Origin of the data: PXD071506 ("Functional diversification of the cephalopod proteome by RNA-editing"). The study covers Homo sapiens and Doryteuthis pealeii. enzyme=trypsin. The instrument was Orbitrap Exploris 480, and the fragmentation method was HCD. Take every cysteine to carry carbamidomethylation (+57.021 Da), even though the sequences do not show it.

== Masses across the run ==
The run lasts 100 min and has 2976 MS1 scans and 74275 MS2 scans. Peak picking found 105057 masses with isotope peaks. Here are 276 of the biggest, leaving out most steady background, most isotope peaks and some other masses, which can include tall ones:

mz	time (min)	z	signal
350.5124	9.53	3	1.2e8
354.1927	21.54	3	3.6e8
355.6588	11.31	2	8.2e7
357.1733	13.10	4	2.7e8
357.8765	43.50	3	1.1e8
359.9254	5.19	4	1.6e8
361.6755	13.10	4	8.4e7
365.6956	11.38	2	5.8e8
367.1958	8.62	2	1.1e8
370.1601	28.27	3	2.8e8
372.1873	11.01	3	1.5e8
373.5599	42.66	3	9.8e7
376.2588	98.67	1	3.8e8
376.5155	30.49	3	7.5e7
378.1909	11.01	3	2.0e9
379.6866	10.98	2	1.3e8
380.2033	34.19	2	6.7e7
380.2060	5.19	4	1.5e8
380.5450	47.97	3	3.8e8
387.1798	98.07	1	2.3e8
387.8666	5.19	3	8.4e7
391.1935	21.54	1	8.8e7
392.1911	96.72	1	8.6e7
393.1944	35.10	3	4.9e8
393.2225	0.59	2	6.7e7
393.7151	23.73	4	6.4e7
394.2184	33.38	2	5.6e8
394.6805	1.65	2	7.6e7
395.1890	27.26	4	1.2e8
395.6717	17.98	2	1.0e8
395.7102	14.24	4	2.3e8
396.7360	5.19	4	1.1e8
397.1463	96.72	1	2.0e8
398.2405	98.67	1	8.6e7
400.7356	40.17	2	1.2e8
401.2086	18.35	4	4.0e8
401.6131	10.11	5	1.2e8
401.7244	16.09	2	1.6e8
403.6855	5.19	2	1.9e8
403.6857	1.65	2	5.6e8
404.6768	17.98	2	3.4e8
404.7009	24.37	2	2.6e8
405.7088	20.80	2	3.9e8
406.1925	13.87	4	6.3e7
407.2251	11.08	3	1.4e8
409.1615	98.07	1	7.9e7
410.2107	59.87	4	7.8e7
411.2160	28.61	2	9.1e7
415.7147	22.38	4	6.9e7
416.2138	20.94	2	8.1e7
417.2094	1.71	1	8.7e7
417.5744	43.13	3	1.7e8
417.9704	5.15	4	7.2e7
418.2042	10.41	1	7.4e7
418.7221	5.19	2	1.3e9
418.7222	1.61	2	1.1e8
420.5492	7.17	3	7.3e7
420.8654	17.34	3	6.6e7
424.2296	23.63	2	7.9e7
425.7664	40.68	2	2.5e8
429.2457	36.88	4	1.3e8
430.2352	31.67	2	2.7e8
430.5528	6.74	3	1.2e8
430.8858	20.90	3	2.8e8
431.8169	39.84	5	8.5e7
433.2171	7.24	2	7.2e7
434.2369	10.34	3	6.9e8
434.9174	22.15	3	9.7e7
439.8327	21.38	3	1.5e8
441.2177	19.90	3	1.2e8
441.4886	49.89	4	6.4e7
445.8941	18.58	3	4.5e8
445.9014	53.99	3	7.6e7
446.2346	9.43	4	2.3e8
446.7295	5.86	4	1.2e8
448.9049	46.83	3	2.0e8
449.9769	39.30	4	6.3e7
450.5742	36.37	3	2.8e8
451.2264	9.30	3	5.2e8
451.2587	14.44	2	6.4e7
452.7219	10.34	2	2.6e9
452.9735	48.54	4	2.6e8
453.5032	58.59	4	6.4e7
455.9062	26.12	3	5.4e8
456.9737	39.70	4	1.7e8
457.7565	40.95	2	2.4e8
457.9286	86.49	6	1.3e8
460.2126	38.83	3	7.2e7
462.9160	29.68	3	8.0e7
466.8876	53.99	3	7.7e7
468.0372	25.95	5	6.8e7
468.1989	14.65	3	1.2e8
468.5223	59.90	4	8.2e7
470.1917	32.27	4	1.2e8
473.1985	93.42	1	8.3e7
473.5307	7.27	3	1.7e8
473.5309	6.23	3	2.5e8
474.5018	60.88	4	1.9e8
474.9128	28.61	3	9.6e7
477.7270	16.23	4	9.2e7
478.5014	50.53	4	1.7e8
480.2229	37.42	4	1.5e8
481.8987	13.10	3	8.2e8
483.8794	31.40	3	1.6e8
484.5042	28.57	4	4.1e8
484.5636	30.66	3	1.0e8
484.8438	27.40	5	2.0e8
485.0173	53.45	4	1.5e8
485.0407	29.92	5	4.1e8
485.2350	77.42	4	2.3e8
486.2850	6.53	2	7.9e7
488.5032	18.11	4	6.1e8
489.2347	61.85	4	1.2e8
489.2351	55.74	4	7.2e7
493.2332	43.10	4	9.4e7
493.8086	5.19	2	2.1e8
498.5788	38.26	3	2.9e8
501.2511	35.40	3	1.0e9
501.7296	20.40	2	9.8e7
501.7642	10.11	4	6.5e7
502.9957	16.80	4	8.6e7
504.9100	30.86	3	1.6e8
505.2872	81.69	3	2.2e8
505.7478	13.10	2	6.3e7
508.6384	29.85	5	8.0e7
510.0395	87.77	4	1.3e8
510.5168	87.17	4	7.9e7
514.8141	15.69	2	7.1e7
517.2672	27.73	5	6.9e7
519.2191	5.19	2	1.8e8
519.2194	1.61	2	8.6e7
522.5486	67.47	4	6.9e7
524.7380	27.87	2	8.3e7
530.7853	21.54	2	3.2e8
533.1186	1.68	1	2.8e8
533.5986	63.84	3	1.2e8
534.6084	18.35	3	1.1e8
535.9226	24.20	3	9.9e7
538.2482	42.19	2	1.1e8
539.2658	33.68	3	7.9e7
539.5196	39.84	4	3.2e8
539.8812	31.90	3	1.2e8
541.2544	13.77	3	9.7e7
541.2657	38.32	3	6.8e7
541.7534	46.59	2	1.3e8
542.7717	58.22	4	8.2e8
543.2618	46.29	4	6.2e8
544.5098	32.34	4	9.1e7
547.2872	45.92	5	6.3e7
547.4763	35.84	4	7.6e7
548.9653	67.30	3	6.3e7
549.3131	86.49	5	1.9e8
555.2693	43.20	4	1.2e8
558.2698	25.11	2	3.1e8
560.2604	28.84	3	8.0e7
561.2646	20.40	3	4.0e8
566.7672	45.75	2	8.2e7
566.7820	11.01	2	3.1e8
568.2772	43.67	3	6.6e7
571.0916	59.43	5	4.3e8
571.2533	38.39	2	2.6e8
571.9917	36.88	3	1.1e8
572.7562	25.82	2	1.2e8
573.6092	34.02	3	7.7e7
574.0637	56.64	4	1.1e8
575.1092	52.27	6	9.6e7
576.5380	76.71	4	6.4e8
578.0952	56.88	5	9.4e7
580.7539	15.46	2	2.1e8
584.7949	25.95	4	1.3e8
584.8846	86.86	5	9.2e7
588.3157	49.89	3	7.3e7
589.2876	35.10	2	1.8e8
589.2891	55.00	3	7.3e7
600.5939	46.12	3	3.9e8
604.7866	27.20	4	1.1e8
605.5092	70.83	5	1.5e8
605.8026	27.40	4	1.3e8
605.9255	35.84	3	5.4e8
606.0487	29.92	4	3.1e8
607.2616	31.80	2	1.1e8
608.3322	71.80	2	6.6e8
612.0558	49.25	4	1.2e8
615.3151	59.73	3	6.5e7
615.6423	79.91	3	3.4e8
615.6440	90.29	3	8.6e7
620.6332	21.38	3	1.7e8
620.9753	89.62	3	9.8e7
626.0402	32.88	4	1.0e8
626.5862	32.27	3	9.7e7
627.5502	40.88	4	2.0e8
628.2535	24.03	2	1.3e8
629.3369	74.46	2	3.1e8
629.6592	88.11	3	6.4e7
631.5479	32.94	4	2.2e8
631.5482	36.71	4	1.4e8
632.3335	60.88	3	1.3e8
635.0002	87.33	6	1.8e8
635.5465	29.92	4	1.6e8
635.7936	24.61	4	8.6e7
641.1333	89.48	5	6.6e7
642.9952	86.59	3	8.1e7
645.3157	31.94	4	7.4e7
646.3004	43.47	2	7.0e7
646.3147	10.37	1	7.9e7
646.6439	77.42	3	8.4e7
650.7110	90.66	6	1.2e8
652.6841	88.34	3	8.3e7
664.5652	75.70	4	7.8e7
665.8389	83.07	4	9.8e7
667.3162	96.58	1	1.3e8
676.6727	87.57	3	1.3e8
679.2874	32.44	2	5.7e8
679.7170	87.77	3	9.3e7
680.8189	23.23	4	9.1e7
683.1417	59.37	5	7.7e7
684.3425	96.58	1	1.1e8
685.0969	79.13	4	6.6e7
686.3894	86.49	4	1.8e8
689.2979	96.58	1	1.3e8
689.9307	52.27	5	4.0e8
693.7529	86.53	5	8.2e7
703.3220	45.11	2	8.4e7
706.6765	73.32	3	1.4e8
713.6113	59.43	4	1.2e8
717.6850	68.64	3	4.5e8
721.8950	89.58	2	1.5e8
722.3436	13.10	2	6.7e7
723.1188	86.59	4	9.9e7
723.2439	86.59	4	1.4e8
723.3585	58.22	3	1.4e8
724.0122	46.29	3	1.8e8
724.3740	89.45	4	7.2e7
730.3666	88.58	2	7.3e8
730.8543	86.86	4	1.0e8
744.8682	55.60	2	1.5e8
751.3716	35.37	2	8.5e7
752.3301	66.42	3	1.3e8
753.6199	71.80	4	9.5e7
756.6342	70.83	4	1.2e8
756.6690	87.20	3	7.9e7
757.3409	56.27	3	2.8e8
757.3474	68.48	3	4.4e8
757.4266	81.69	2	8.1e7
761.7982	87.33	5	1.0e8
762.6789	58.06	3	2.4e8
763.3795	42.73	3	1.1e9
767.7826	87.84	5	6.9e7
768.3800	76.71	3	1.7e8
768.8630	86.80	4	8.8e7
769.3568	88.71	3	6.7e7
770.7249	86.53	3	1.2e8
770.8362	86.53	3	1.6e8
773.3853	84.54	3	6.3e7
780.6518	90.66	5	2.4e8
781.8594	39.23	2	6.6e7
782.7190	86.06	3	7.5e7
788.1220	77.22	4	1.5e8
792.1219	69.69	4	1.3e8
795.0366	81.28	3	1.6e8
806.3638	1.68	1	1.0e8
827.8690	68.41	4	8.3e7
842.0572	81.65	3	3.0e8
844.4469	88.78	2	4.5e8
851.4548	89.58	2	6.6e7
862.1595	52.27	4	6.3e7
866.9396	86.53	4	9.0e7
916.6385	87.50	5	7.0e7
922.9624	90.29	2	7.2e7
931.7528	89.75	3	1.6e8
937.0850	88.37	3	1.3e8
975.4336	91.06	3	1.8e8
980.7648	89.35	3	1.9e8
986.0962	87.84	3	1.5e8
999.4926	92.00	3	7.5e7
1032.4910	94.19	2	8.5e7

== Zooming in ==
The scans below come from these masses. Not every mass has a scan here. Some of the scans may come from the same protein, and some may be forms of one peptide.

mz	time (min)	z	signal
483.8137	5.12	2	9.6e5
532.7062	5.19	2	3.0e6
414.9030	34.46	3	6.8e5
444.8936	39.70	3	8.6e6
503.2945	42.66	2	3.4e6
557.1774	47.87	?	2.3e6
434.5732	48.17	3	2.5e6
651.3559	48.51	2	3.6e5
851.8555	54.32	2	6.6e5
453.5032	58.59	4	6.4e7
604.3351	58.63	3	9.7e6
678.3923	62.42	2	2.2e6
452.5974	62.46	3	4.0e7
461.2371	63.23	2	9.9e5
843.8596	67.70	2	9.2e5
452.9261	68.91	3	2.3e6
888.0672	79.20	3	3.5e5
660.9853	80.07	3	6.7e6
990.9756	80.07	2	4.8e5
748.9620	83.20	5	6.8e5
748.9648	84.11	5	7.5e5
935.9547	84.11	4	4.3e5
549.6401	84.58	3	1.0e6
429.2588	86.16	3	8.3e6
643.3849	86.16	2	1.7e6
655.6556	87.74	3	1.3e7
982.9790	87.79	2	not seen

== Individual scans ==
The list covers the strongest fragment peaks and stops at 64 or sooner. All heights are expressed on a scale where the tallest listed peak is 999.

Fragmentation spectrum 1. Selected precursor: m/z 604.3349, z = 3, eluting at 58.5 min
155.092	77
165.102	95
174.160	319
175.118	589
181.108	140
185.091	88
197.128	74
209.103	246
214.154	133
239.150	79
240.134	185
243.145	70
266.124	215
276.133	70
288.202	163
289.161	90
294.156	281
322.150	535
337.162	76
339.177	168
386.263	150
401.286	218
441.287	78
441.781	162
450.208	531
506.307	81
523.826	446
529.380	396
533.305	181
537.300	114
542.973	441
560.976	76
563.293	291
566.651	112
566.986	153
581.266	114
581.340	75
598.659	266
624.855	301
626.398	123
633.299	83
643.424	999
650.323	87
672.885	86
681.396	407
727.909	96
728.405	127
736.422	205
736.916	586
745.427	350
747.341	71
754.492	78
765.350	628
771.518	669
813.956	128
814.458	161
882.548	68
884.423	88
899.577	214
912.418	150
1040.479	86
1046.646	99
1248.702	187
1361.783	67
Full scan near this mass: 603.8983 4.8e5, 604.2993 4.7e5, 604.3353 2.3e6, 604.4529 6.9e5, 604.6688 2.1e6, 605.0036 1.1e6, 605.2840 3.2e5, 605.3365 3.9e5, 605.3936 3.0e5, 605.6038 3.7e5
Call: [+42.0106]-AAHQLSDFQKNKILR (99%)
Peak annotations:
175.12	y1
181.11	int(AH-CO)
185.09	b2
209.10	int(AH)
243.15	int(KN)
266.12	int(HQ)
276.13	int(FQ)
288.20	y2
294.16	a3
322.15	b3
337.16	int(AHQ)
386.26	y6²⁺
401.29	y3
441.78	y7-NH3²⁺
450.21	b4
523.83	y8²⁺
529.38	y4
542.97	y13³⁺
563.29	b5
566.65	y14³⁺
566.99	y14³⁺ M+1
581.34	y9²⁺
598.66	parent-NH3³⁺
624.86	y10²⁺
626.40	y5-NH3
633.30	b6-NH3
643.42	y5
650.32	b6
672.89	y11-NH3²⁺
681.40	y11²⁺
736.42	y12-H2O²⁺
736.92	y12-NH3²⁺
745.43	y12²⁺
747.34	b7-H2O
754.49	y6-NH3
765.35	b7
771.52	y6
813.96	y13²⁺
814.46	y13²⁺ M+1
882.55	y7-NH3
884.42	a8
899.58	y7
912.42	b8
1040.48	b9
1046.65	y8
1248.70	y10
1361.78	y11

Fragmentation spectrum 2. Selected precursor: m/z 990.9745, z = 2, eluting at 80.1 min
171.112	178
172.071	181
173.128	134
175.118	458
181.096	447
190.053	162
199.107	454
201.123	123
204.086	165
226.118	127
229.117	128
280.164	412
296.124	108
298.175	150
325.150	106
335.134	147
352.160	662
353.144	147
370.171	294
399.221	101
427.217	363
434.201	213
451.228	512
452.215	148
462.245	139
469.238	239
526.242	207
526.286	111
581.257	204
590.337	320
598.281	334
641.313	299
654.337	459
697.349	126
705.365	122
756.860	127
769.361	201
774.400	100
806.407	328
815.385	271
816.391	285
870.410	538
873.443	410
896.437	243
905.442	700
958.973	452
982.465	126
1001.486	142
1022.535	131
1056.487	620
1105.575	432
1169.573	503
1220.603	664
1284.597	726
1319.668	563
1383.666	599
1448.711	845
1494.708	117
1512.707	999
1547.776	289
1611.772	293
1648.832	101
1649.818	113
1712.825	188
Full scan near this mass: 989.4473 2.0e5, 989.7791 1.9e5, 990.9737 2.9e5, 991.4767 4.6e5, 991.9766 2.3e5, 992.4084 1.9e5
Call: GNPTVEVDLWTDKGM[+15.9949]FR (99%)
Peak annotations:
171.11	int(PT-CO)
172.07	b2
173.13	int(TV-CO)
175.12	y1
181.10	int(PT-H2O)
199.11	int(PT)
201.12	int(TV)
229.12	int(VE)
280.16	int(PTV-H2O)
298.18	int(PTV)
352.16	b4-H2O
353.14	b4-NH3
370.17	b4
427.22	int(PTVE)
451.23	b5-H2O
452.22	b5-NH3
462.25	y4-CH4SO
469.24	b5
526.24	y4
526.29	int(PTVEV)
581.26	b6-NH3
590.34	y5-CH4SO
598.28	b6
641.31	int(PTVEVD)
654.34	y5
697.35	b7
705.37	y6-CH4SO
756.86	b14²⁺
769.36	y6
806.41	y7-CH4SO
870.41	y7
873.44	y15-CH4SO²⁺
896.44	y15-H2O²⁺
905.44	y15²⁺
958.97	parent-CH4SO²⁺
982.47	parent-NH3²⁺
1056.49	y8
1105.58	y9-CH4SO
1169.57	y9
1220.60	y10-CH4SO
1284.60	y10
1319.67	y11-CH4SO
1383.67	y11
1448.71	y12-CH4SO
1494.71	b14-H2O
1547.78	y13-CH4SO
1611.77	y13
1648.83	y14-CH4SO
1712.83	y14

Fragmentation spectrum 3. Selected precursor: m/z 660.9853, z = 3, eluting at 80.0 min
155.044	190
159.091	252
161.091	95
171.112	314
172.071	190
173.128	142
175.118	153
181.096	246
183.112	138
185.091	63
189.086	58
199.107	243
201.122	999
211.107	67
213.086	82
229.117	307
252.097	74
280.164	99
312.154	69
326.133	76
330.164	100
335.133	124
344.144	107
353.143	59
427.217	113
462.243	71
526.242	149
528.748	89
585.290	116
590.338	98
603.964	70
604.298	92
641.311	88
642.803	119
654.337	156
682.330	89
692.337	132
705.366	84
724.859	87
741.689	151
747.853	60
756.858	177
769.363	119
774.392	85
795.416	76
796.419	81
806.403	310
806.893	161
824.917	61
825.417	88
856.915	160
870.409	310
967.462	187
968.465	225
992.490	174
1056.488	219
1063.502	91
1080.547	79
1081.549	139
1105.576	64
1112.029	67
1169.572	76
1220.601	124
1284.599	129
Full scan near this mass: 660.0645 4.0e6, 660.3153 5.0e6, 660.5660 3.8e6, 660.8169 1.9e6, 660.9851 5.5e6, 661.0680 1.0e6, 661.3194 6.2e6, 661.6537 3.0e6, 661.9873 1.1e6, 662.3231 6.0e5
The same neutral mass as scan 2, at another charge and at about the same time. Recurring here: scan 2's y1, y4, y5, y6, y7, y8, y9 and y10.
Call: GNPTVEVDLWTDKGM[+15.9949]FR (99%)
Peak annotations:
155.04	b2-NH3
159.09	imm(W)
172.07	b2
175.12	y1
252.10	b3-NH3
326.13	int(EVD-H2O)
344.14	int(EVD)
353.14	b4-NH3
427.22	int(PTVE)
462.24	y4-CH4SO
526.24	y4
528.75	y8²⁺
585.29	y9²⁺
590.34	y5-CH4SO
603.96	y15³⁺
604.30	y15³⁺ M+1
641.31	int(PTVEVD)
642.80	y10²⁺
654.34	y5
692.34	y11²⁺
705.37	y6-CH4SO
769.36	y6
824.92	y14-CH4SO²⁺
825.42	y14-CH4SO²⁺ M+1
856.92	y14²⁺
870.41	y7
992.49	y8-CH4SO
1056.49	y8
1105.58	y9-CH4SO
1169.57	y9
1220.60	y10-CH4SO
1284.60	y10
Further peaks fit a co-eluting peptide: DLTSPDNDAEKENKLGDICFSLR (4+, m/z 660.06): b2 229.12, b3 330.16, y5 682.33, y6 795.42, y8 967.46, y9 1080.55

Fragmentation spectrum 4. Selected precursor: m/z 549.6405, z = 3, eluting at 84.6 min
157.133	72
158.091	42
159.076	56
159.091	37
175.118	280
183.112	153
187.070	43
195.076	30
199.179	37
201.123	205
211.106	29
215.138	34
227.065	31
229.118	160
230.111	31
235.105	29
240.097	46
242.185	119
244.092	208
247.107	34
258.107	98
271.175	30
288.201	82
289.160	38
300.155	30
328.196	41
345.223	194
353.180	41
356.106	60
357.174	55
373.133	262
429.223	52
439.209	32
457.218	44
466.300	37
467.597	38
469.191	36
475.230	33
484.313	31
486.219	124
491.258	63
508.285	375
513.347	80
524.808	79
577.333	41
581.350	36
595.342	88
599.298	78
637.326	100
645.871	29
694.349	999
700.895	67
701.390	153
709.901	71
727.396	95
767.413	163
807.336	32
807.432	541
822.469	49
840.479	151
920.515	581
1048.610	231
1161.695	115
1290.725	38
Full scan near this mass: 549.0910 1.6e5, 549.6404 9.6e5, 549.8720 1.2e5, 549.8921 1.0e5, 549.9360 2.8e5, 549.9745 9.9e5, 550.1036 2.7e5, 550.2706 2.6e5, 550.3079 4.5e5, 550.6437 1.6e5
Call: LDQELKLIGEYGLR (99%)
Peak annotations:
158.09	y1-NH3
159.08	int(GE-CO)
175.12	y1
187.07	int(GE)
201.12	a2
211.11	b2-H2O
229.12	b2
230.11	int(QE-CO)
240.10	int(QE-H2O)
242.19	int(LK)
244.09	int(DQ)
258.11	int(QE)
271.18	y2-NH3
288.20	y2
300.16	int(IGE)
328.20	y3-NH3
345.22	y3
357.17	b3
373.13	int(DQE)
469.19	b4-NH3
484.31	int(ELKL)
486.22	b4
491.26	y4-NH3
508.29	y4
524.81	y9²⁺
581.35	y10²⁺
599.30	b5
637.33	y5
645.87	y11²⁺
694.35	y6
700.90	y12-H2O²⁺
701.39	y12-NH3²⁺
709.90	y12²⁺
727.40	b6
767.41	y13²⁺
807.43	y7
822.47	b7-H2O
840.48	b7
920.52	y8
1048.61	y9
1161.70	y10
1290.73	y11

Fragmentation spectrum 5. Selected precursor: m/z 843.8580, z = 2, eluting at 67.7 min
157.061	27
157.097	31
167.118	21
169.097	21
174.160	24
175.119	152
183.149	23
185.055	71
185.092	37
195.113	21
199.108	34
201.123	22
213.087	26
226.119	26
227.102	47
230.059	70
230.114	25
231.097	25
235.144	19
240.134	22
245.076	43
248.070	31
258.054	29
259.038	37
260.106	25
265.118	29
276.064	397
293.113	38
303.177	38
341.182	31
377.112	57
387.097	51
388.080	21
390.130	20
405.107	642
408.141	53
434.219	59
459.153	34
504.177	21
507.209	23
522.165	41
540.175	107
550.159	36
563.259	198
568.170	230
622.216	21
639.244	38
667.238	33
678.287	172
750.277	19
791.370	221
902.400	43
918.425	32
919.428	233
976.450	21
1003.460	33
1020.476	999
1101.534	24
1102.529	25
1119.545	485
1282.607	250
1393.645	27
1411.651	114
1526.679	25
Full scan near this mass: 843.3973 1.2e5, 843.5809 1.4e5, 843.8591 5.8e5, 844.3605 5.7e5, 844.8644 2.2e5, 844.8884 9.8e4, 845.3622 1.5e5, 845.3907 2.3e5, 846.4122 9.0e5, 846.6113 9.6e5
Call: CDEYVTQLDEMQR (99%)
Peak annotations:
175.12	y1
201.12	int(VT)
230.11	int(TQ)
245.08	int(DE)
248.07	a2
258.05	b2-H2O
260.11	int(MQ)
265.12	int(EY-CO)
276.06	b2
293.11	int(EY)
303.18	y2
377.11	a3
387.10	b3-H2O
390.13	int(DEY-H2O)
405.11	b3
408.14	int(DEY)
434.22	y3
504.18	int(DEMQ)
507.21	int(DEYV)
540.18	a4
550.16	b4-H2O
563.26	y4
568.17	b4
639.24	a5
667.24	b5
678.29	y5
750.28	b6-H2O
791.37	y6
902.40	y7-NH3
919.43	y7
1020.48	y8
1101.53	y9-H2O
1102.53	y9-H2O M+1
1119.55	y9
1282.61	y10
1393.65	y11-H2O
1411.65	y11
1526.68	y12

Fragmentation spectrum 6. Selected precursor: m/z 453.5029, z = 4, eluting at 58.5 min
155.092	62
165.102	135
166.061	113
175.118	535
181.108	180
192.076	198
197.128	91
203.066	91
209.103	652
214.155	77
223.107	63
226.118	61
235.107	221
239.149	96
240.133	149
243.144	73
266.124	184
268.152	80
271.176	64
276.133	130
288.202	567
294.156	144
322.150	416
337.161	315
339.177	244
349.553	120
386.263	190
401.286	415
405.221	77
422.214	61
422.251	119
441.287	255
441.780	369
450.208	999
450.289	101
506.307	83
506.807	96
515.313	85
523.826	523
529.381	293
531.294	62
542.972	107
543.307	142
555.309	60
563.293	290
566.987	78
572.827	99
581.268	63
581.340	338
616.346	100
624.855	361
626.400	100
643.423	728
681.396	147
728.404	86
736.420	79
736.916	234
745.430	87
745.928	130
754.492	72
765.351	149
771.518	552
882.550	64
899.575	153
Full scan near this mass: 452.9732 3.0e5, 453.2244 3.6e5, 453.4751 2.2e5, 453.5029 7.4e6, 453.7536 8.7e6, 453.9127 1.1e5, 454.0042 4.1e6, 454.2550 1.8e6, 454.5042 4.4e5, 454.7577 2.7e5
Same neutral mass as scan 1, in a different charge state and at about the same time. The peaks in common include scan 1's y6²⁺, y7, y8²⁺, y9²⁺, y10²⁺, y11²⁺, y12²⁺ and y13³⁺.
Call: [+42.0106]-AAHQLSDFQKNKILR (99%)
Peak annotations:
175.12	y1
181.11	int(AH-CO)
203.07	int(SD)
209.10	int(AH)
243.14	int(KN)
266.12	int(HQ)
271.18	y2-NH3
276.13	int(FQ)
288.20	y2
294.16	a3
322.15	b3
337.16	int(AHQ)
349.55	y8³⁺
386.26	y6²⁺
401.29	y3
422.21	a4
441.78	y7-NH3²⁺
450.21	b4
450.29	y7²⁺
515.31	y8-NH3²⁺
523.83	y8²⁺
529.38	y4
542.97	y13³⁺
543.31	y13³⁺ M+1
563.29	b5
572.83	y9-NH3²⁺
581.34	y9²⁺
616.35	y10-NH3²⁺
624.86	y10²⁺
626.40	y5-NH3
643.42	y5
681.40	y11²⁺
736.42	y12-H2O²⁺
736.92	y12-NH3²⁺
745.43	y12²⁺
745.93	y12²⁺ M+1
754.49	y6-NH3
765.35	b7
771.52	y6
882.55	y7-NH3
899.58	y7

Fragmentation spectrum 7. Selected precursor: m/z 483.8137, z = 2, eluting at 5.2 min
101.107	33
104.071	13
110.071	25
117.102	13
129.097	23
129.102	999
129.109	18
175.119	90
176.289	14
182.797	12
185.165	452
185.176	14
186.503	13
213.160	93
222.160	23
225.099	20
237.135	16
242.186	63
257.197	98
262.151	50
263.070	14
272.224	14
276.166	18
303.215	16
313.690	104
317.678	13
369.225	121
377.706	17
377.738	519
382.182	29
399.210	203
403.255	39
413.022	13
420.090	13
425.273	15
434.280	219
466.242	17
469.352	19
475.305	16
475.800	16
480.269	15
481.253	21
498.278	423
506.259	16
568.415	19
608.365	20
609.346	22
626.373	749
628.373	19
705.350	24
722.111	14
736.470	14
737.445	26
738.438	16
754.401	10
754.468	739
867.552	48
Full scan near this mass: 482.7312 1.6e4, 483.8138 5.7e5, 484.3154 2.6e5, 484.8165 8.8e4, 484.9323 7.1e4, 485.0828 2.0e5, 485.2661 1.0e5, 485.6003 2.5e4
Call: VIKKVHSR (99%)
Peak annotations:
101.11	imm(K)
110.07	imm(H)
175.12	y1
185.17	a2
213.16	b2
225.10	int(HS)
237.14	int(VH)
242.19	int(IK)
257.20	int(KK)
262.15	y2
313.69	y5²⁺
369.23	y6-NH3²⁺
377.74	y6²⁺
382.18	y3-NH3
399.21	y3
425.27	y7-H2O²⁺
434.28	y7²⁺
469.35	b4
475.31	parent-NH3²⁺
480.27	y4-H2O
481.25	y4-NH3
498.28	y4
568.42	b5
608.37	y5-H2O
609.35	y5-NH3
626.37	y5
737.45	y6-NH3
754.47	y6
867.55	y7

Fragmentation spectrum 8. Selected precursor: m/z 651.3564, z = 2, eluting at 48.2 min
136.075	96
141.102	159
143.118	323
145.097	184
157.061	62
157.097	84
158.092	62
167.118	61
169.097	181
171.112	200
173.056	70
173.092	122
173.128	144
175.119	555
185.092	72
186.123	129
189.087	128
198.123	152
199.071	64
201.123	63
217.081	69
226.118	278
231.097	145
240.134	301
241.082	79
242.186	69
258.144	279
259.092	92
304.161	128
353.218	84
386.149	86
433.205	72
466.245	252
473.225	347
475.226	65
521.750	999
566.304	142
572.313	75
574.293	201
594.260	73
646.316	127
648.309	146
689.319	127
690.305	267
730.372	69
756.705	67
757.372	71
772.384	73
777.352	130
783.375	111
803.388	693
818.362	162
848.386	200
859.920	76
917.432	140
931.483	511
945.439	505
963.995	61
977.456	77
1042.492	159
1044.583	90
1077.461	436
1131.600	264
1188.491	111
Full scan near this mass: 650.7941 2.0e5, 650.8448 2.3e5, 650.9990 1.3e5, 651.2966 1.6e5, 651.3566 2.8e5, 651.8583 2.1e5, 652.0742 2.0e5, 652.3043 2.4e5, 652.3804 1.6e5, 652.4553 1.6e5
Call: GISIKLQEEER (99%)
Peak annotations:
143.12	a2
158.09	y1-NH3
171.11	b2
175.12	y1
240.13	b3-H2O
258.14	b3
304.16	y2
353.22	b4-H2O
433.21	y3
466.25	y7²⁺
566.30	y9²⁺
690.31	y5
803.39	y6
931.48	y7
1131.60	y9

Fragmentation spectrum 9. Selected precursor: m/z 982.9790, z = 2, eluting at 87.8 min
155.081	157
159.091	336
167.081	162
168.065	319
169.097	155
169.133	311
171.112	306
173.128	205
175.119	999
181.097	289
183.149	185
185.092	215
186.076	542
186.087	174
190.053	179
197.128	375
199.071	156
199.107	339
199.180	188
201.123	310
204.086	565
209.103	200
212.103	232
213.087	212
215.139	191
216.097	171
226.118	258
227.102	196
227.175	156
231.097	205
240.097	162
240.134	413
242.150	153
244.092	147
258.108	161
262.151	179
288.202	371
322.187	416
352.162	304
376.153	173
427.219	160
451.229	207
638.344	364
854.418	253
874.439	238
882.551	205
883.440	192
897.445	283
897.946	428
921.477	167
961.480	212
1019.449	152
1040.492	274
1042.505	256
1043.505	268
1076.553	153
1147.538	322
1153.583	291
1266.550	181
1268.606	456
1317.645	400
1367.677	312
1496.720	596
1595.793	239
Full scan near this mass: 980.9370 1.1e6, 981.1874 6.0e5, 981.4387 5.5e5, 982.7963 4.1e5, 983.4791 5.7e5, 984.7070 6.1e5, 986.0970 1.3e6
Compared with scan 3, the neutral mass is about 15.99 Da lighter. The peaks in common include scan 3's y1. Shifted by that mass: that scan's y5 to 638.34, y7 to 854.42, y8 to 1040.49, y9 to 1153.58, y10 to 1268.61.
Call: GNPTVEVDLWTDKGMFR (99%)
Peak annotations:
159.09	imm(W)
175.12	y1
322.19	y2
352.16	b4-H2O
427.22	int(PTVE)
451.23	b5-H2O
638.34	y5
854.42	y7
897.45	y15²⁺
897.95	y15²⁺ M+1
1040.49	y8
1153.58	y9
1268.61	y10
1367.68	y11
1496.72	y12
1595.79	y13

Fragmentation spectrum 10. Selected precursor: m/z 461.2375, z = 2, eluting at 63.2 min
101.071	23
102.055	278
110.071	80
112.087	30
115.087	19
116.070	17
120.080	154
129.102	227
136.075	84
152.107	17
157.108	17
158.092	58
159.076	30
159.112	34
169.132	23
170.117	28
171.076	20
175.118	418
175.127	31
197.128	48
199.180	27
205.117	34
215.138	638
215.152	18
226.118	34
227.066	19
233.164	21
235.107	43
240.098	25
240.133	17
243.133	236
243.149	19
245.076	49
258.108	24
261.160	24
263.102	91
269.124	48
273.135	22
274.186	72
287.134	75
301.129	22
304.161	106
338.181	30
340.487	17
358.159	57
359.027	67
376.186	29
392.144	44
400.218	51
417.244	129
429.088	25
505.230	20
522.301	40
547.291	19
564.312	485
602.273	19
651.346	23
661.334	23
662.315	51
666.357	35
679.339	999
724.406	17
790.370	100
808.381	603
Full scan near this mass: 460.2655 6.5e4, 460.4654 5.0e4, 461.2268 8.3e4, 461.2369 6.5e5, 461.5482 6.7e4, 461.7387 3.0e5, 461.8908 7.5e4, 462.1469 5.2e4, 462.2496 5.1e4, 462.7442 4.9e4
Call: IEDFLER (95%)
Peak annotations:
102.06	imm(E)
112.09	imm(R-NH3)
120.08	imm(F)
157.11	y1-H2O
158.09	y1-NH3
175.12	y1
215.14	a2
227.07	int(ED-H2O)
233.16	int(FL-CO)
235.11	int(DF-CO)
243.13	b2
245.08	int(ED)
261.16	int(FL)
263.10	int(DF)
287.13	y2-NH3
304.16	y2
358.16	b3
376.19	int(DFL)
392.14	int(EDF)
400.22	y3-NH3
417.24	y3
505.23	b4
547.29	y4-NH3
564.31	y4
661.33	y5-H2O
662.32	y5-NH3
679.34	y5
790.37	y6-H2O
808.38	y6

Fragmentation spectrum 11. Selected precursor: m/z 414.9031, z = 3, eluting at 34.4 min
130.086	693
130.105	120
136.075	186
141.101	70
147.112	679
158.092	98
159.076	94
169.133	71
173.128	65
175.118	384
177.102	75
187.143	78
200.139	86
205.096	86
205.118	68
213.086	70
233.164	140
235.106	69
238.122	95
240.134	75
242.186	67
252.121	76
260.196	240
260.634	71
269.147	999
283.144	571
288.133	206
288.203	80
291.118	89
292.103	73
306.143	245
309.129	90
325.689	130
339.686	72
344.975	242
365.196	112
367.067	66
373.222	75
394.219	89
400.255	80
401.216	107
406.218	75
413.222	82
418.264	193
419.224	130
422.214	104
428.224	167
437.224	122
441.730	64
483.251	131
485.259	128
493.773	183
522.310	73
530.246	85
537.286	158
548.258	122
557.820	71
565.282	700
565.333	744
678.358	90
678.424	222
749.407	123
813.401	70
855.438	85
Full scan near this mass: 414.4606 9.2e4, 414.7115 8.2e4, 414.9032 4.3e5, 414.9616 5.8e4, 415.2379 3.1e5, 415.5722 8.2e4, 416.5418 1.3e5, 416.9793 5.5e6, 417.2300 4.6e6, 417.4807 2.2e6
Call: GAKGNHLFGTLK (99%)
Peak annotations:
130.09	y1-NH3
147.11	y1
159.08	int(GT)
177.10	int(FG-CO)
200.14	int(AK)
205.10	int(FG)
240.13	b3-NH3
242.19	y2-H2O
260.20	y2
283.14	b6²⁺
288.13	int(FGT-H2O)
306.14	int(FGT)
309.13	int(GNH)
339.69	b7²⁺
400.26	y4-H2O
413.22	b8²⁺
418.26	y4
419.22	int(LFGT)
422.21	int(GNHL)
428.22	b5
437.22	int(KGNH)
441.73	b9²⁺
483.25	b10-H2O²⁺
485.26	y9-NH3²⁺
493.77	y9²⁺
537.29	a6
548.26	b6-NH3
557.82	y10²⁺
565.28	b6
565.33	y5

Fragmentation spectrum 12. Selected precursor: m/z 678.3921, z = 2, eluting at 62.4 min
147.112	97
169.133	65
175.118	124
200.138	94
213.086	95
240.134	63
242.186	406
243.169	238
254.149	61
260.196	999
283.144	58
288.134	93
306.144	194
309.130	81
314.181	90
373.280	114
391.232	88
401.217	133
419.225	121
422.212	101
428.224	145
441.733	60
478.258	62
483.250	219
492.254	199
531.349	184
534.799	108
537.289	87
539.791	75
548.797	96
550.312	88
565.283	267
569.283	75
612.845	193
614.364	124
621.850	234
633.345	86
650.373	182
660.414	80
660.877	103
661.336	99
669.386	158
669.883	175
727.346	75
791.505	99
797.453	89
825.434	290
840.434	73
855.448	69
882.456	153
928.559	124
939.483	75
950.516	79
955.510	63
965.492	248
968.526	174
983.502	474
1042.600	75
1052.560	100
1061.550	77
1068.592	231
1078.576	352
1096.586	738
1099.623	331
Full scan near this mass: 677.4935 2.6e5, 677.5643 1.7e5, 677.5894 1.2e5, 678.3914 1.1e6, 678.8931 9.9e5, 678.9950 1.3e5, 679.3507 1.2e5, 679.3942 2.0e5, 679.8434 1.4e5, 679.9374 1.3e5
Relative to scan 11, the neutral mass is about 113.08 Da heavier. Recurring here: scan 11's b5, b6, b6²⁺ and b9²⁺. Moved by the same mass, divided by the ion's charge: that scan's y1 to 260.20 (y2 here), y2 to 373.28 (y3 here), y4 to 531.35 (y5 here), y9²⁺ to 550.31 (y10²⁺ here), y10²⁺ to 614.36 (y11²⁺ here).
Call: GAKGNHLFGTLKL (99%)
Peak annotations:
200.14	int(AK)
240.13	b3-NH3
242.19	y2-H2O
243.17	y2-NH3
260.20	y2
283.14	b6²⁺
288.13	int(FGT-H2O)
306.14	int(FGT)
309.13	int(GNH)
314.18	b4
373.28	y3
419.23	int(LFGT)
422.21	int(GNHL)
428.22	b5
441.73	b9²⁺
483.25	b10-H2O²⁺
492.25	b10²⁺
531.35	y5
537.29	a6
539.79	b11-H2O²⁺
548.80	b11²⁺
550.31	y10²⁺
565.28	b6
612.85	b12²⁺
614.36	y11²⁺
661.34	b7-NH3
669.39	parent-H2O²⁺
669.88	parent-NH3²⁺
791.51	y7
825.43	b8
882.46	b9
928.56	y8
955.51	a10
965.49	b10-H2O
983.50	b10
1042.60	y9
1068.59	a11
1078.58	b11-H2O
1096.59	b11
1099.62	y10

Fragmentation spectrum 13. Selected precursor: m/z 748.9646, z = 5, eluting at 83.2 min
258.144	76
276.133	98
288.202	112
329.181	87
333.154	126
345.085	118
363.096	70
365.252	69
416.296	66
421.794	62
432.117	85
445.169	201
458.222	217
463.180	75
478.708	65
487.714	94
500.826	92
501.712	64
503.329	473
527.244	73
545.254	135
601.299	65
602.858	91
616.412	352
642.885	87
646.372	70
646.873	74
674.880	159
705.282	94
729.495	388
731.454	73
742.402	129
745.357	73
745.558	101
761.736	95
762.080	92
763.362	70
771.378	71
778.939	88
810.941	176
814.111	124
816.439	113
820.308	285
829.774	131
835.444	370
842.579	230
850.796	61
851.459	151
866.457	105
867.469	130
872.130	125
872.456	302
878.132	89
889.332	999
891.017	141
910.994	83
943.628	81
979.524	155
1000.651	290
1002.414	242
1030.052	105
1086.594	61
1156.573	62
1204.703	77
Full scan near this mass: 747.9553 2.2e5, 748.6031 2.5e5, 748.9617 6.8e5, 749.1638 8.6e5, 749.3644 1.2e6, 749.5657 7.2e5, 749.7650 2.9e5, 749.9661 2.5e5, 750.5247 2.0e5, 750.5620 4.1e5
Call: KESESCDCLQGFQLTHSLGGGTGSGM[+15.9949]GTLLISKIR (99%)
Peak annotations:
258.14	b2
276.13	int(FQ)
288.20	y2
333.15	int(QGF)
345.09	int(SCD-H2O)
363.10	int(SCD)
365.25	y6²⁺
416.30	y3
421.79	y7²⁺
500.83	y9²⁺
503.33	y4
602.86	y11²⁺
616.41	y5
642.89	y13-CH4SO²⁺
646.37	y12²⁺
646.87	y12²⁺ M+1
674.88	y13²⁺
729.50	y6
745.36	parent-H2O⁵⁺
745.56	parent-NH3⁵⁺
778.94	y17-CH4SO²⁺
810.94	y17²⁺
816.44	y24³⁺
835.44	y25³⁺
842.58	y7
878.13	y26³⁺
910.99	y19²⁺
943.63	y8
979.52	y20²⁺
1000.65	y9
1030.05	y21²⁺
1086.59	y22²⁺
1204.70	y11

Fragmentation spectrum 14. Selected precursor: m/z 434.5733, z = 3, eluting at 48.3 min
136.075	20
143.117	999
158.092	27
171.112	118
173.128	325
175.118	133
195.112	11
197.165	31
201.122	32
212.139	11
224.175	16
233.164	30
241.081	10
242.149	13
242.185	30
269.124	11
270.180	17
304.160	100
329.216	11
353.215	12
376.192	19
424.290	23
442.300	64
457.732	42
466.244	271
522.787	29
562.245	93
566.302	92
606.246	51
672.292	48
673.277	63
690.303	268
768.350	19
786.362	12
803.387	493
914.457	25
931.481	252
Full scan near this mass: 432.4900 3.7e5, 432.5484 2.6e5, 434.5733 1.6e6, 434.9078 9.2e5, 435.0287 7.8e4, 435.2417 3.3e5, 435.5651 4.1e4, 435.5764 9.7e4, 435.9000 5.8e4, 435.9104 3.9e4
The same neutral mass as scan 8, at another charge and at about the same time. The peaks in common include that scan's b2, y1, y2, y5, y6, y7, y7²⁺ and y9²⁺.
Call: GISIKLQEEER (99%)
Peak annotations:
143.12	a2
158.09	y1-NH3
171.11	b2
173.13	int(IS-CO)
175.12	y1
201.12	int(IS)
242.15	int(LQ)
242.19	int(IK)
304.16	y2
329.22	int(SIK)
353.22	b4-H2O
442.30	int(ISIK)
457.73	y7-NH3²⁺
466.24	y7²⁺
522.79	y8²⁺
562.25	y4
566.30	y9²⁺
672.29	y5-H2O
673.28	y5-NH3
690.30	y5
786.36	y6-NH3
803.39	y6
914.46	y7-NH3
931.48	y7

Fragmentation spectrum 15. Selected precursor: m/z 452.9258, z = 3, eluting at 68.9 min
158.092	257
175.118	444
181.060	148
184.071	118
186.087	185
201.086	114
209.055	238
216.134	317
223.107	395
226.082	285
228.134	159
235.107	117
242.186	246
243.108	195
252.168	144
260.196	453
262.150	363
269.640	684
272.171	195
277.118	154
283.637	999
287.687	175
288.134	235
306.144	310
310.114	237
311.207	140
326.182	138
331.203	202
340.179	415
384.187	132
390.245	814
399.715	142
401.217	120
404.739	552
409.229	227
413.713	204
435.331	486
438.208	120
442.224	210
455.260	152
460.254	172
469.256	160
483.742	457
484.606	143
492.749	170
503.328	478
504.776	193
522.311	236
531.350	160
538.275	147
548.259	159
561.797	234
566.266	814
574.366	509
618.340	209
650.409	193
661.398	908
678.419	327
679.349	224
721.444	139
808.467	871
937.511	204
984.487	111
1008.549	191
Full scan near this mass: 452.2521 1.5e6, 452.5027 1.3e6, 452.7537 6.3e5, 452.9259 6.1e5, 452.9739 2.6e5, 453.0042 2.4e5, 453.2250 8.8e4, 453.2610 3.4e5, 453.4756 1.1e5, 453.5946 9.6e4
Against scan 12, this peptide measures about 0.99 Da heavier. The peaks in common include scan 12's y2 and y5. Shifted by that mass, divided by the ion's charge: that scan's b6 to 566.27, b6²⁺ to 283.64, b9²⁺ to 442.22, b10 to 984.49, b10²⁺ to 492.75.
Call: GAKGN[+0.9840]HLFGTLKL (95%)
Peak annotations:
242.19	y2-H2O
260.20	y2
283.64	b6²⁺
288.13	int(FGT-H2O)
306.14	int(FGT)
310.11	int(GN[+0.9840]H)
340.18	b7²⁺
413.71	b8²⁺
438.21	int(KGN[+0.9840]H)
442.22	b9²⁺
483.74	b10-H2O²⁺
492.75	b10²⁺
531.35	y5
538.28	a6
548.26	b6-H2O
566.27	b6
678.42	y6
679.35	b7
984.49	b10

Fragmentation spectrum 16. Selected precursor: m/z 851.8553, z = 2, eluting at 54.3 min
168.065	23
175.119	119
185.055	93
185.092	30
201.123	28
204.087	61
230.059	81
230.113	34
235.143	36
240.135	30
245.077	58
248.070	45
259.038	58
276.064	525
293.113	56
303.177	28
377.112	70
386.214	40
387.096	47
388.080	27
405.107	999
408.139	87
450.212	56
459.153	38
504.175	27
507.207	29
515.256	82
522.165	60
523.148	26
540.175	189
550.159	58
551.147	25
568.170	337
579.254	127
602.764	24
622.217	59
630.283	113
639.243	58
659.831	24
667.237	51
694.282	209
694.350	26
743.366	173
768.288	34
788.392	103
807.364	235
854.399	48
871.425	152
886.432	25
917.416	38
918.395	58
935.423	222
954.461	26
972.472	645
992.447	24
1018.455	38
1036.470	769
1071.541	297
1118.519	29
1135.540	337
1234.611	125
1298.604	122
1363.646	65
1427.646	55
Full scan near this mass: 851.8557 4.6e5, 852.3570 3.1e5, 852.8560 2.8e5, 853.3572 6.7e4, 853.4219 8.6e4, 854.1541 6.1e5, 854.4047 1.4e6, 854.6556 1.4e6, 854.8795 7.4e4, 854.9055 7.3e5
Relative to scan 5, this peptide measures about 15.99 Da heavier. The peaks in common include scan 5's b2, b3, b4, b5, y1 and y2. Shifted by that mass: scan 5's y3 to 450.21, y4 to 579.25, y5 to 694.28, y6 to 807.36, y7 to 935.42.
Call: CDEYVTQLDEM[+15.9949]QR (99%)
Peak annotations:
175.12	y1
201.12	int(VT)
230.11	int(TQ)
245.08	int(DE)
248.07	a2
276.06	b2
293.11	int(EY)
303.18	y2
377.11	a3
386.21	y3-CH4SO
387.10	b3-H2O
405.11	b3
408.14	int(DEY)
450.21	y3
507.21	int(DEYV)
515.26	y4-CH4SO
540.18	a4
550.16	b4-H2O
568.17	b4
579.25	y4
630.28	y5-CH4SO
639.24	a5
667.24	b5
694.28	y5
743.37	y6-CH4SO
768.29	b6
807.36	y6
871.43	y7-CH4SO
917.42	y7-H2O
918.40	y7-NH3
935.42	y7
972.47	y8-CH4SO
1018.46	y8-H2O
1036.47	y8
1071.54	y9-CH4SO
1118.52	y9-NH3
1135.54	y9
1234.61	y10-CH4SO
1298.60	y10
1363.65	y11-CH4SO
1427.65	y11

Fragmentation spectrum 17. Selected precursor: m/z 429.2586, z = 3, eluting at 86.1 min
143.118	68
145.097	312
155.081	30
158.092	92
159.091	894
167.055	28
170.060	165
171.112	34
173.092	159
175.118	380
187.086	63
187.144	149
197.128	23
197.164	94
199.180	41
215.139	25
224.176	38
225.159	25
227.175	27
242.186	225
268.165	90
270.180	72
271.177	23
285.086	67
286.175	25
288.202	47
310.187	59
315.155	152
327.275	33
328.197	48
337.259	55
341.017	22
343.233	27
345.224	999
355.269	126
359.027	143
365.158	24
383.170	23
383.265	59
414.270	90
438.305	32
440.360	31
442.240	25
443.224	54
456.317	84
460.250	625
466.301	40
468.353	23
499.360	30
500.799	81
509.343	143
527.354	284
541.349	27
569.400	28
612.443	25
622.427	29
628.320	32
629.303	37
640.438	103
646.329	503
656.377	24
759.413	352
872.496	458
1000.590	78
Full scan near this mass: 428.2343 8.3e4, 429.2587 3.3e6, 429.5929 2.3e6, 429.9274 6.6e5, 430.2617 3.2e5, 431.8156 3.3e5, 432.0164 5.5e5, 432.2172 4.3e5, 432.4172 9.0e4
Call: ATLKLIWDGLR (99%)
Peak annotations:
143.12	int(GL-CO)
145.10	a2
155.08	b2-H2O
158.09	y1-NH3
159.09	imm(W)
171.11	int(GL)
173.09	b2
175.12	y1
187.14	int(TL-CO)
197.13	int(TL-H2O)
199.18	int(LI-CO)
215.14	int(TL)
227.18	int(LI)
242.19	int(LK)
268.17	b3-H2O
271.18	y2-NH3
286.18	b3
288.20	y2
315.16	y5-NH3²⁺
328.20	y3-NH3
343.23	int(TLK)
345.22	y3
355.27	int(LKL)
414.27	b4
442.24	y4-H2O
443.22	y4-NH3
456.32	int(TLKL)
460.25	y4
468.35	int(LKLI)
499.36	a5
500.80	y8²⁺
509.34	b5-H2O
527.35	b5
541.35	int(KLIW)
612.44	a6
622.43	b6-H2O
628.32	y5-H2O
629.30	y5-NH3
640.44	b6
646.33	y5
759.41	y6
872.50	y7
1000.59	y8

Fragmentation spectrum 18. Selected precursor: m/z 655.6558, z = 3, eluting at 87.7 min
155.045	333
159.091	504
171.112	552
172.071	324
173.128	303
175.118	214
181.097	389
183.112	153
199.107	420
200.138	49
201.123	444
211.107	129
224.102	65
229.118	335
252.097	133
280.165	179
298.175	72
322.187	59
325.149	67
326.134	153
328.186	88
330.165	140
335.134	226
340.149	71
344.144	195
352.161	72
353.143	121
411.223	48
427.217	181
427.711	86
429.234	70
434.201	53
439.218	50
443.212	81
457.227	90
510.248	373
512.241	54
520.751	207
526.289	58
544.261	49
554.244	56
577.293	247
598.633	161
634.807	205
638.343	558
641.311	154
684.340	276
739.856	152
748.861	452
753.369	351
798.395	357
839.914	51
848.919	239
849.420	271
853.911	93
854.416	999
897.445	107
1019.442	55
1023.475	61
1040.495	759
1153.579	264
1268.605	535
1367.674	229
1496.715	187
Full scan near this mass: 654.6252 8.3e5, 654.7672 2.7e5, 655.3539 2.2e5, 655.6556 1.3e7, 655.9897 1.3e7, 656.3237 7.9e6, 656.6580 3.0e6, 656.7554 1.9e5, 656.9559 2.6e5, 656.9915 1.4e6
Same neutral mass as scan 9, in a different charge state and at about the same time. Recurring here: scan 9's y5, y7, y8, y9, y10, y11, y12 and y15²⁺.
Call: GNPTVEVDLWTDKGMFR (99%)
Peak annotations:
155.05	b2-NH3
159.09	imm(W)
171.11	int(PT-CO)
172.07	b2
173.13	int(TV-CO)
175.12	y1
181.10	int(PT-H2O)
183.11	int(TV-H2O)
199.11	int(PT)
201.12	int(TV)
211.11	int(VE-H2O)
229.12	int(VE)
252.10	b3-NH3
280.17	int(PTV-H2O)
298.18	int(PTV)
322.19	y2
326.13	int(EVD-H2O)
328.19	int(VEV)
330.17	int(TVE)
344.14	int(EVD)
352.16	b4-H2O
353.14	b4-NH3
427.22	int(PTVE)
427.71	y7²⁺
429.23	int(TVEV)
443.21	int(VEVD)
457.23	int(EVDL)
510.25	y4
512.24	y8-NH3²⁺
520.75	y8²⁺
526.29	int(PTVEV)
577.29	y9²⁺
598.63	y15³⁺
634.81	y10²⁺
638.34	y5
641.31	int(PTVEVD)
684.34	y11²⁺
739.86	y12-H2O²⁺
748.86	y12²⁺
753.37	y6
798.40	y13²⁺
839.91	y14-H2O²⁺
848.92	y14²⁺
849.42	y14²⁺ M+1
854.42	y7
897.45	y15²⁺
1023.48	y8-NH3
1040.50	y8
1153.58	y9
1268.61	y10
1367.67	y11
1496.72	y12

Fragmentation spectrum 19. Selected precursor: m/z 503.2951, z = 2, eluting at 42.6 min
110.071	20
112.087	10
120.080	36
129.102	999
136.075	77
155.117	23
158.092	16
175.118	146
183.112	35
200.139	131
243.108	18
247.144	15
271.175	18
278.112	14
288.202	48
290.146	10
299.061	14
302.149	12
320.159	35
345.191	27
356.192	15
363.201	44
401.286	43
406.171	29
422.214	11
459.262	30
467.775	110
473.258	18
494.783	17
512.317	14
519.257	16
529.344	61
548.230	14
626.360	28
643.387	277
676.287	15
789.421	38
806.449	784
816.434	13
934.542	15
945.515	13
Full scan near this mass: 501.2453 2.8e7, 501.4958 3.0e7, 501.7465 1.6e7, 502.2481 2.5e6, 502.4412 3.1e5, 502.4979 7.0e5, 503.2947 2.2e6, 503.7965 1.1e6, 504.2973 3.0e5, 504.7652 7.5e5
Call: AKYNQLLR (50%); or AKYNQILR (50%)
Peak annotations for the first candidate:
112.09	imm(R-NH3)
136.08	imm(Y)
158.09	y1-NH3
175.12	y1
183.11	b2-NH3
200.14	b2
243.11	int(NQ)
271.18	y2-NH3
278.11	int(YN)
288.20	y2
345.19	b3-H2O
356.19	int(NQL)
363.20	b3
401.29	y3
406.17	int(YNQ)
459.26	y7-NH3²⁺
467.78	y7²⁺
494.78	parent-NH3²⁺
512.32	y4-NH3
519.26	int(YNQL)
529.34	y4
626.36	y5-NH3
643.39	y5
789.42	y6-NH3
806.45	y6
934.54	y7

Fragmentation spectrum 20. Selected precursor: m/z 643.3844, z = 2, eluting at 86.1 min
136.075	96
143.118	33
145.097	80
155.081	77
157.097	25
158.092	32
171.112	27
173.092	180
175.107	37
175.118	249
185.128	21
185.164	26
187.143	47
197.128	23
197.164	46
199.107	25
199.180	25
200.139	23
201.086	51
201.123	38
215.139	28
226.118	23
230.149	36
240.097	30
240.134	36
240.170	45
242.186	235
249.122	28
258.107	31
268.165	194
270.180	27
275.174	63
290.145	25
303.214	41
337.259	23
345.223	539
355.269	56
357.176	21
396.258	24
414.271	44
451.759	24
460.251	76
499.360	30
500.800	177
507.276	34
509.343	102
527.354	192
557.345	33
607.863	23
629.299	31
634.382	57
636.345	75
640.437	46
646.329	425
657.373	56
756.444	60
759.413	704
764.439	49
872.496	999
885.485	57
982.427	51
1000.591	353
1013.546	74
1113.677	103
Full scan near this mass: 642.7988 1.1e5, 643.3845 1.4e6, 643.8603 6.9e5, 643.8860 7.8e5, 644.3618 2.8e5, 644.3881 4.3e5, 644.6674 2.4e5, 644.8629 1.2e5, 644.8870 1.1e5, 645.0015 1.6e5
Same neutral mass as scan 17, at another charge and at about the same time. Recurring here: scan 17's y1, y3, y4, y5, y6, y7, y8 and y8²⁺.
Call: ATLKLIWDGLR (99%)
Peak annotations:
143.12	int(GL-CO)
145.10	a2
155.08	b2-H2O
158.09	y1-NH3
171.11	int(GL)
173.09	b2
175.12	y1
187.14	int(TL-CO)
197.13	int(TL-H2O)
215.14	int(TL)
242.19	int(LK)
268.17	b3-H2O
345.22	y3
355.27	int(LKL)
396.26	b4-H2O
414.27	b4
460.25	y4
499.36	a5
500.80	y8²⁺
509.34	b5-H2O
527.35	b5
557.35	y9²⁺
607.86	y10²⁺
629.30	y5-NH3
634.38	parent-H2O²⁺
640.44	b6
646.33	y5
759.41	y6
872.50	y7
1000.59	y8
1113.68	y9

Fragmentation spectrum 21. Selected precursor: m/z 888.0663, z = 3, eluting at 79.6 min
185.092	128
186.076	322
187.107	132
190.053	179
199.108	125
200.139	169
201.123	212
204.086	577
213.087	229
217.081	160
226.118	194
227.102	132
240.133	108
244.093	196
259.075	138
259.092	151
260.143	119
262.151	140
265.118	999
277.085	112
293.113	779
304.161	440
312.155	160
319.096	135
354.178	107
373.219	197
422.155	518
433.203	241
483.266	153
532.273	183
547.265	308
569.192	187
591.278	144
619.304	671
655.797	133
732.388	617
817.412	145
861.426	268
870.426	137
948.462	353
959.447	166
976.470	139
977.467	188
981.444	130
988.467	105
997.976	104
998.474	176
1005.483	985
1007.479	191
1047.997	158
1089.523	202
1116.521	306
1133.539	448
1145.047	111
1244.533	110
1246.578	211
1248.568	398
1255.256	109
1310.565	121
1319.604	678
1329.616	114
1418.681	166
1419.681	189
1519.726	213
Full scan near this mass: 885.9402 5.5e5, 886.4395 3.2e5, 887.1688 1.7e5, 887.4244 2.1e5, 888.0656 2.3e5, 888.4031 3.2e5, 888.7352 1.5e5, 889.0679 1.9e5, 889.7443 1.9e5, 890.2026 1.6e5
Call: none found

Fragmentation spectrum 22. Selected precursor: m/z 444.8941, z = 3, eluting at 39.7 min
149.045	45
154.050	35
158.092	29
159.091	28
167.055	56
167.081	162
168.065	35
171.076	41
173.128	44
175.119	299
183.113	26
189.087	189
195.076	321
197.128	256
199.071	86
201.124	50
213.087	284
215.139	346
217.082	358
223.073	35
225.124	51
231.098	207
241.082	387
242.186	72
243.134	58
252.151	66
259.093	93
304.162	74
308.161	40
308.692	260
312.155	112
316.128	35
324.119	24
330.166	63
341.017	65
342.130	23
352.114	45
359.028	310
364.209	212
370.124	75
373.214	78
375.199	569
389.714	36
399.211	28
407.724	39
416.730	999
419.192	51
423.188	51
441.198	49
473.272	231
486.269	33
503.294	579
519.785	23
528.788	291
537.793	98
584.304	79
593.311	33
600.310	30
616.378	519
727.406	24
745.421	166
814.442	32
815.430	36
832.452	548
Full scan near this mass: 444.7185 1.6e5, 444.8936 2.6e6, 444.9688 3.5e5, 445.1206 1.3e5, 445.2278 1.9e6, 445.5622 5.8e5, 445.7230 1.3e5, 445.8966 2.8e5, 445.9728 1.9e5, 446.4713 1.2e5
Call: EEEISELKAER (99%)
Peak annotations:
158.09	y1-NH3
173.13	int(IS-CO)
175.12	y1
183.11	int(IS-H2O)
189.09	int(SE-CO)
199.07	int(SE-H2O)
201.12	int(IS)
215.14	int(EI-CO)
217.08	int(SE)
225.12	int(EI-H2O)
231.10	a2
241.08	b2-H2O
242.19	int(LK)
243.13	int(EI)
252.15	y4²⁺
259.09	b2
304.16	y2
308.69	y5²⁺
312.16	int(EIS-H2O)
330.17	int(EIS)
364.21	y6-H2O²⁺
370.12	b3-H2O
373.21	y6²⁺
375.20	y3
407.72	y7-H2O²⁺
416.73	y7²⁺
473.27	y8²⁺
486.27	y4-NH3
503.29	y4
528.79	y9-H2O²⁺
537.79	y9²⁺
593.31	y10-H2O²⁺
616.38	y5
727.41	y6-H2O
745.42	y6
814.44	y7-H2O
815.43	y7-NH3
832.45	y7

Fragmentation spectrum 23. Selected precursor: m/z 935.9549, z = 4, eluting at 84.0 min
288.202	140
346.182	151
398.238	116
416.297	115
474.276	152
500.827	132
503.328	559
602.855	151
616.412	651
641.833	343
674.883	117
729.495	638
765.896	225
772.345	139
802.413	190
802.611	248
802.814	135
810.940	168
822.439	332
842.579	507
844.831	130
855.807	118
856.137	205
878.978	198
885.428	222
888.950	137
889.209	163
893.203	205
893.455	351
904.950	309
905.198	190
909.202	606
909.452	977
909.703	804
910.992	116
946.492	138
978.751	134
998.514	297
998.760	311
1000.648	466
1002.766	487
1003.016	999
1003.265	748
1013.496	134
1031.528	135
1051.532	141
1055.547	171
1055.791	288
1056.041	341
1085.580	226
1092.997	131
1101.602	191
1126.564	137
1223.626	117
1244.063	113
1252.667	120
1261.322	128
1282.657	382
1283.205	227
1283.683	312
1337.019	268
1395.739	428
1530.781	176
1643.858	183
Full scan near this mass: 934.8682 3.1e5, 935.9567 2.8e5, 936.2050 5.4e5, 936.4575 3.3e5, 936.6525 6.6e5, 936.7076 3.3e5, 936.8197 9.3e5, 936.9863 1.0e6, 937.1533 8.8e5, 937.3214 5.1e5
Same neutral mass as scan 13, at another charge. Shared peaks include scan 13's y6, y7, y9, y9²⁺, y11²⁺, y13²⁺, y17²⁺ and y19²⁺.
Call: KESESCDCLQGFQLTHSLGGGTGSGM[+15.9949]GTLLISKIR (90%)
Peak annotations:
288.20	y2
416.30	y3
500.83	y9²⁺
503.33	y4
602.86	y11²⁺
616.41	y5
674.88	y13²⁺
729.50	y6
810.94	y17²⁺
842.58	y7
910.99	y19²⁺
1000.65	y9
1252.67	y25²⁺

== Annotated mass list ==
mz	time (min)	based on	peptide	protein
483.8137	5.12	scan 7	VIKKVHSR	Enolase (O02654)
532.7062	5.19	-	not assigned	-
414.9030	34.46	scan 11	GAKGNHLFGTLK	Calexcitin B (Q95P71)
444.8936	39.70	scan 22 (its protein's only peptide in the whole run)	EEEISELKAER	PPFIA4 (or a close relative) (rests on one peptide)
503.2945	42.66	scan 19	AKYNQLLR (I or L uncertain)	Enolase (O02654) (or a close relative)
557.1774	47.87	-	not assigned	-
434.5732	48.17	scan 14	GISIKLQEEER	RPS17
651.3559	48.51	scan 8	GISIKLQEEER	RPS17
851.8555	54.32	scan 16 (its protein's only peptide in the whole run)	CDEYVTQLDEM[+15.9949]QR	BICD1 (rests on one peptide)
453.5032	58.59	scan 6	[+42.0106]-AAHQLSDFQKNKILR	Calexcitin B (Q95P71)
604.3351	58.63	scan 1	[+42.0106]-AAHQLSDFQKNKILR	Calexcitin B (Q95P71)
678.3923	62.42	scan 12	GAKGNHLFGTLKL	Calexcitin B (Q95P71)
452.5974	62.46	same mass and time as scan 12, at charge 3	GAKGNHLFGTLKL	Calexcitin B (Q95P71)
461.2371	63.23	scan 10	IEDFLER	RPS9
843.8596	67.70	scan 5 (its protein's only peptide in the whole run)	CDEYVTQLDEMQR	BICD1 (rests on one peptide)
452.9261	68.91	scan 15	GAKGN[+0.9840]HLFGTLKL	Calexcitin B (Q95P71)
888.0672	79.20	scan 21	not assigned	-
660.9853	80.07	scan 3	GNPTVEVDLWTDKGM[+15.9949]FR	Enolase (O02654)
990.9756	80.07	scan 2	GNPTVEVDLWTDKGM[+15.9949]FR	Enolase (O02654)
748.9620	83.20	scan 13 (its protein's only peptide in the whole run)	KESESCDCLQGFQLTHSLGGGTGSGM[+15.9949]GTLLISKIR	TUBB2A (or a close relative) (rests on one peptide)
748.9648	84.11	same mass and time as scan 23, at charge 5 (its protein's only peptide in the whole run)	KESESCDCLQGFQLTHSLGGGTGSGM[+15.9949]GTLLISKIR	TUBB2A (or a close relative) (rests on one peptide)
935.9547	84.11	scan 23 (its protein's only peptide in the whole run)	KESESCDCLQGFQLTHSLGGGTGSGM[+15.9949]GTLLISKIR	TUBB2A (or a close relative) (rests on one peptide)
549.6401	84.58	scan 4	LDQELKLIGEYGLR	RPS9
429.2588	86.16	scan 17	ATLKLIWDGLR	Calexcitin B (Q95P71)
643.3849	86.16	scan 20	ATLKLIWDGLR	Calexcitin B (Q95P71)
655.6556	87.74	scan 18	GNPTVEVDLWTDKGMFR	Enolase (O02654)
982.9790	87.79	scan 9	GNPTVEVDLWTDKGMFR	Enolase (O02654)

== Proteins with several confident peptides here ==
- Scans 1, 6, 11, 12, 15, 17 and 20: 4 peptides of Calexcitin B (Q95P71, Doryteuthis pealeii). These scans cover residues 2-16, 60-70 and 179-191 of its 191 residues.
- Scans 2, 3, 7, 9, 18 and 19: 3 peptides of Enolase (O02654, Doryteuthis pealeii). These scans cover residues 2-9, 16-32 and 406-413 of its 434 residues. 1 of the peptides could also come from a close relative.
- Scans 4 and 10: 2 peptides of Small ribosomal subunit protein uS4 (RPS9, P46781, Homo sapiens). These scans cover residues 25-38 and 102-108 of its 194 residues.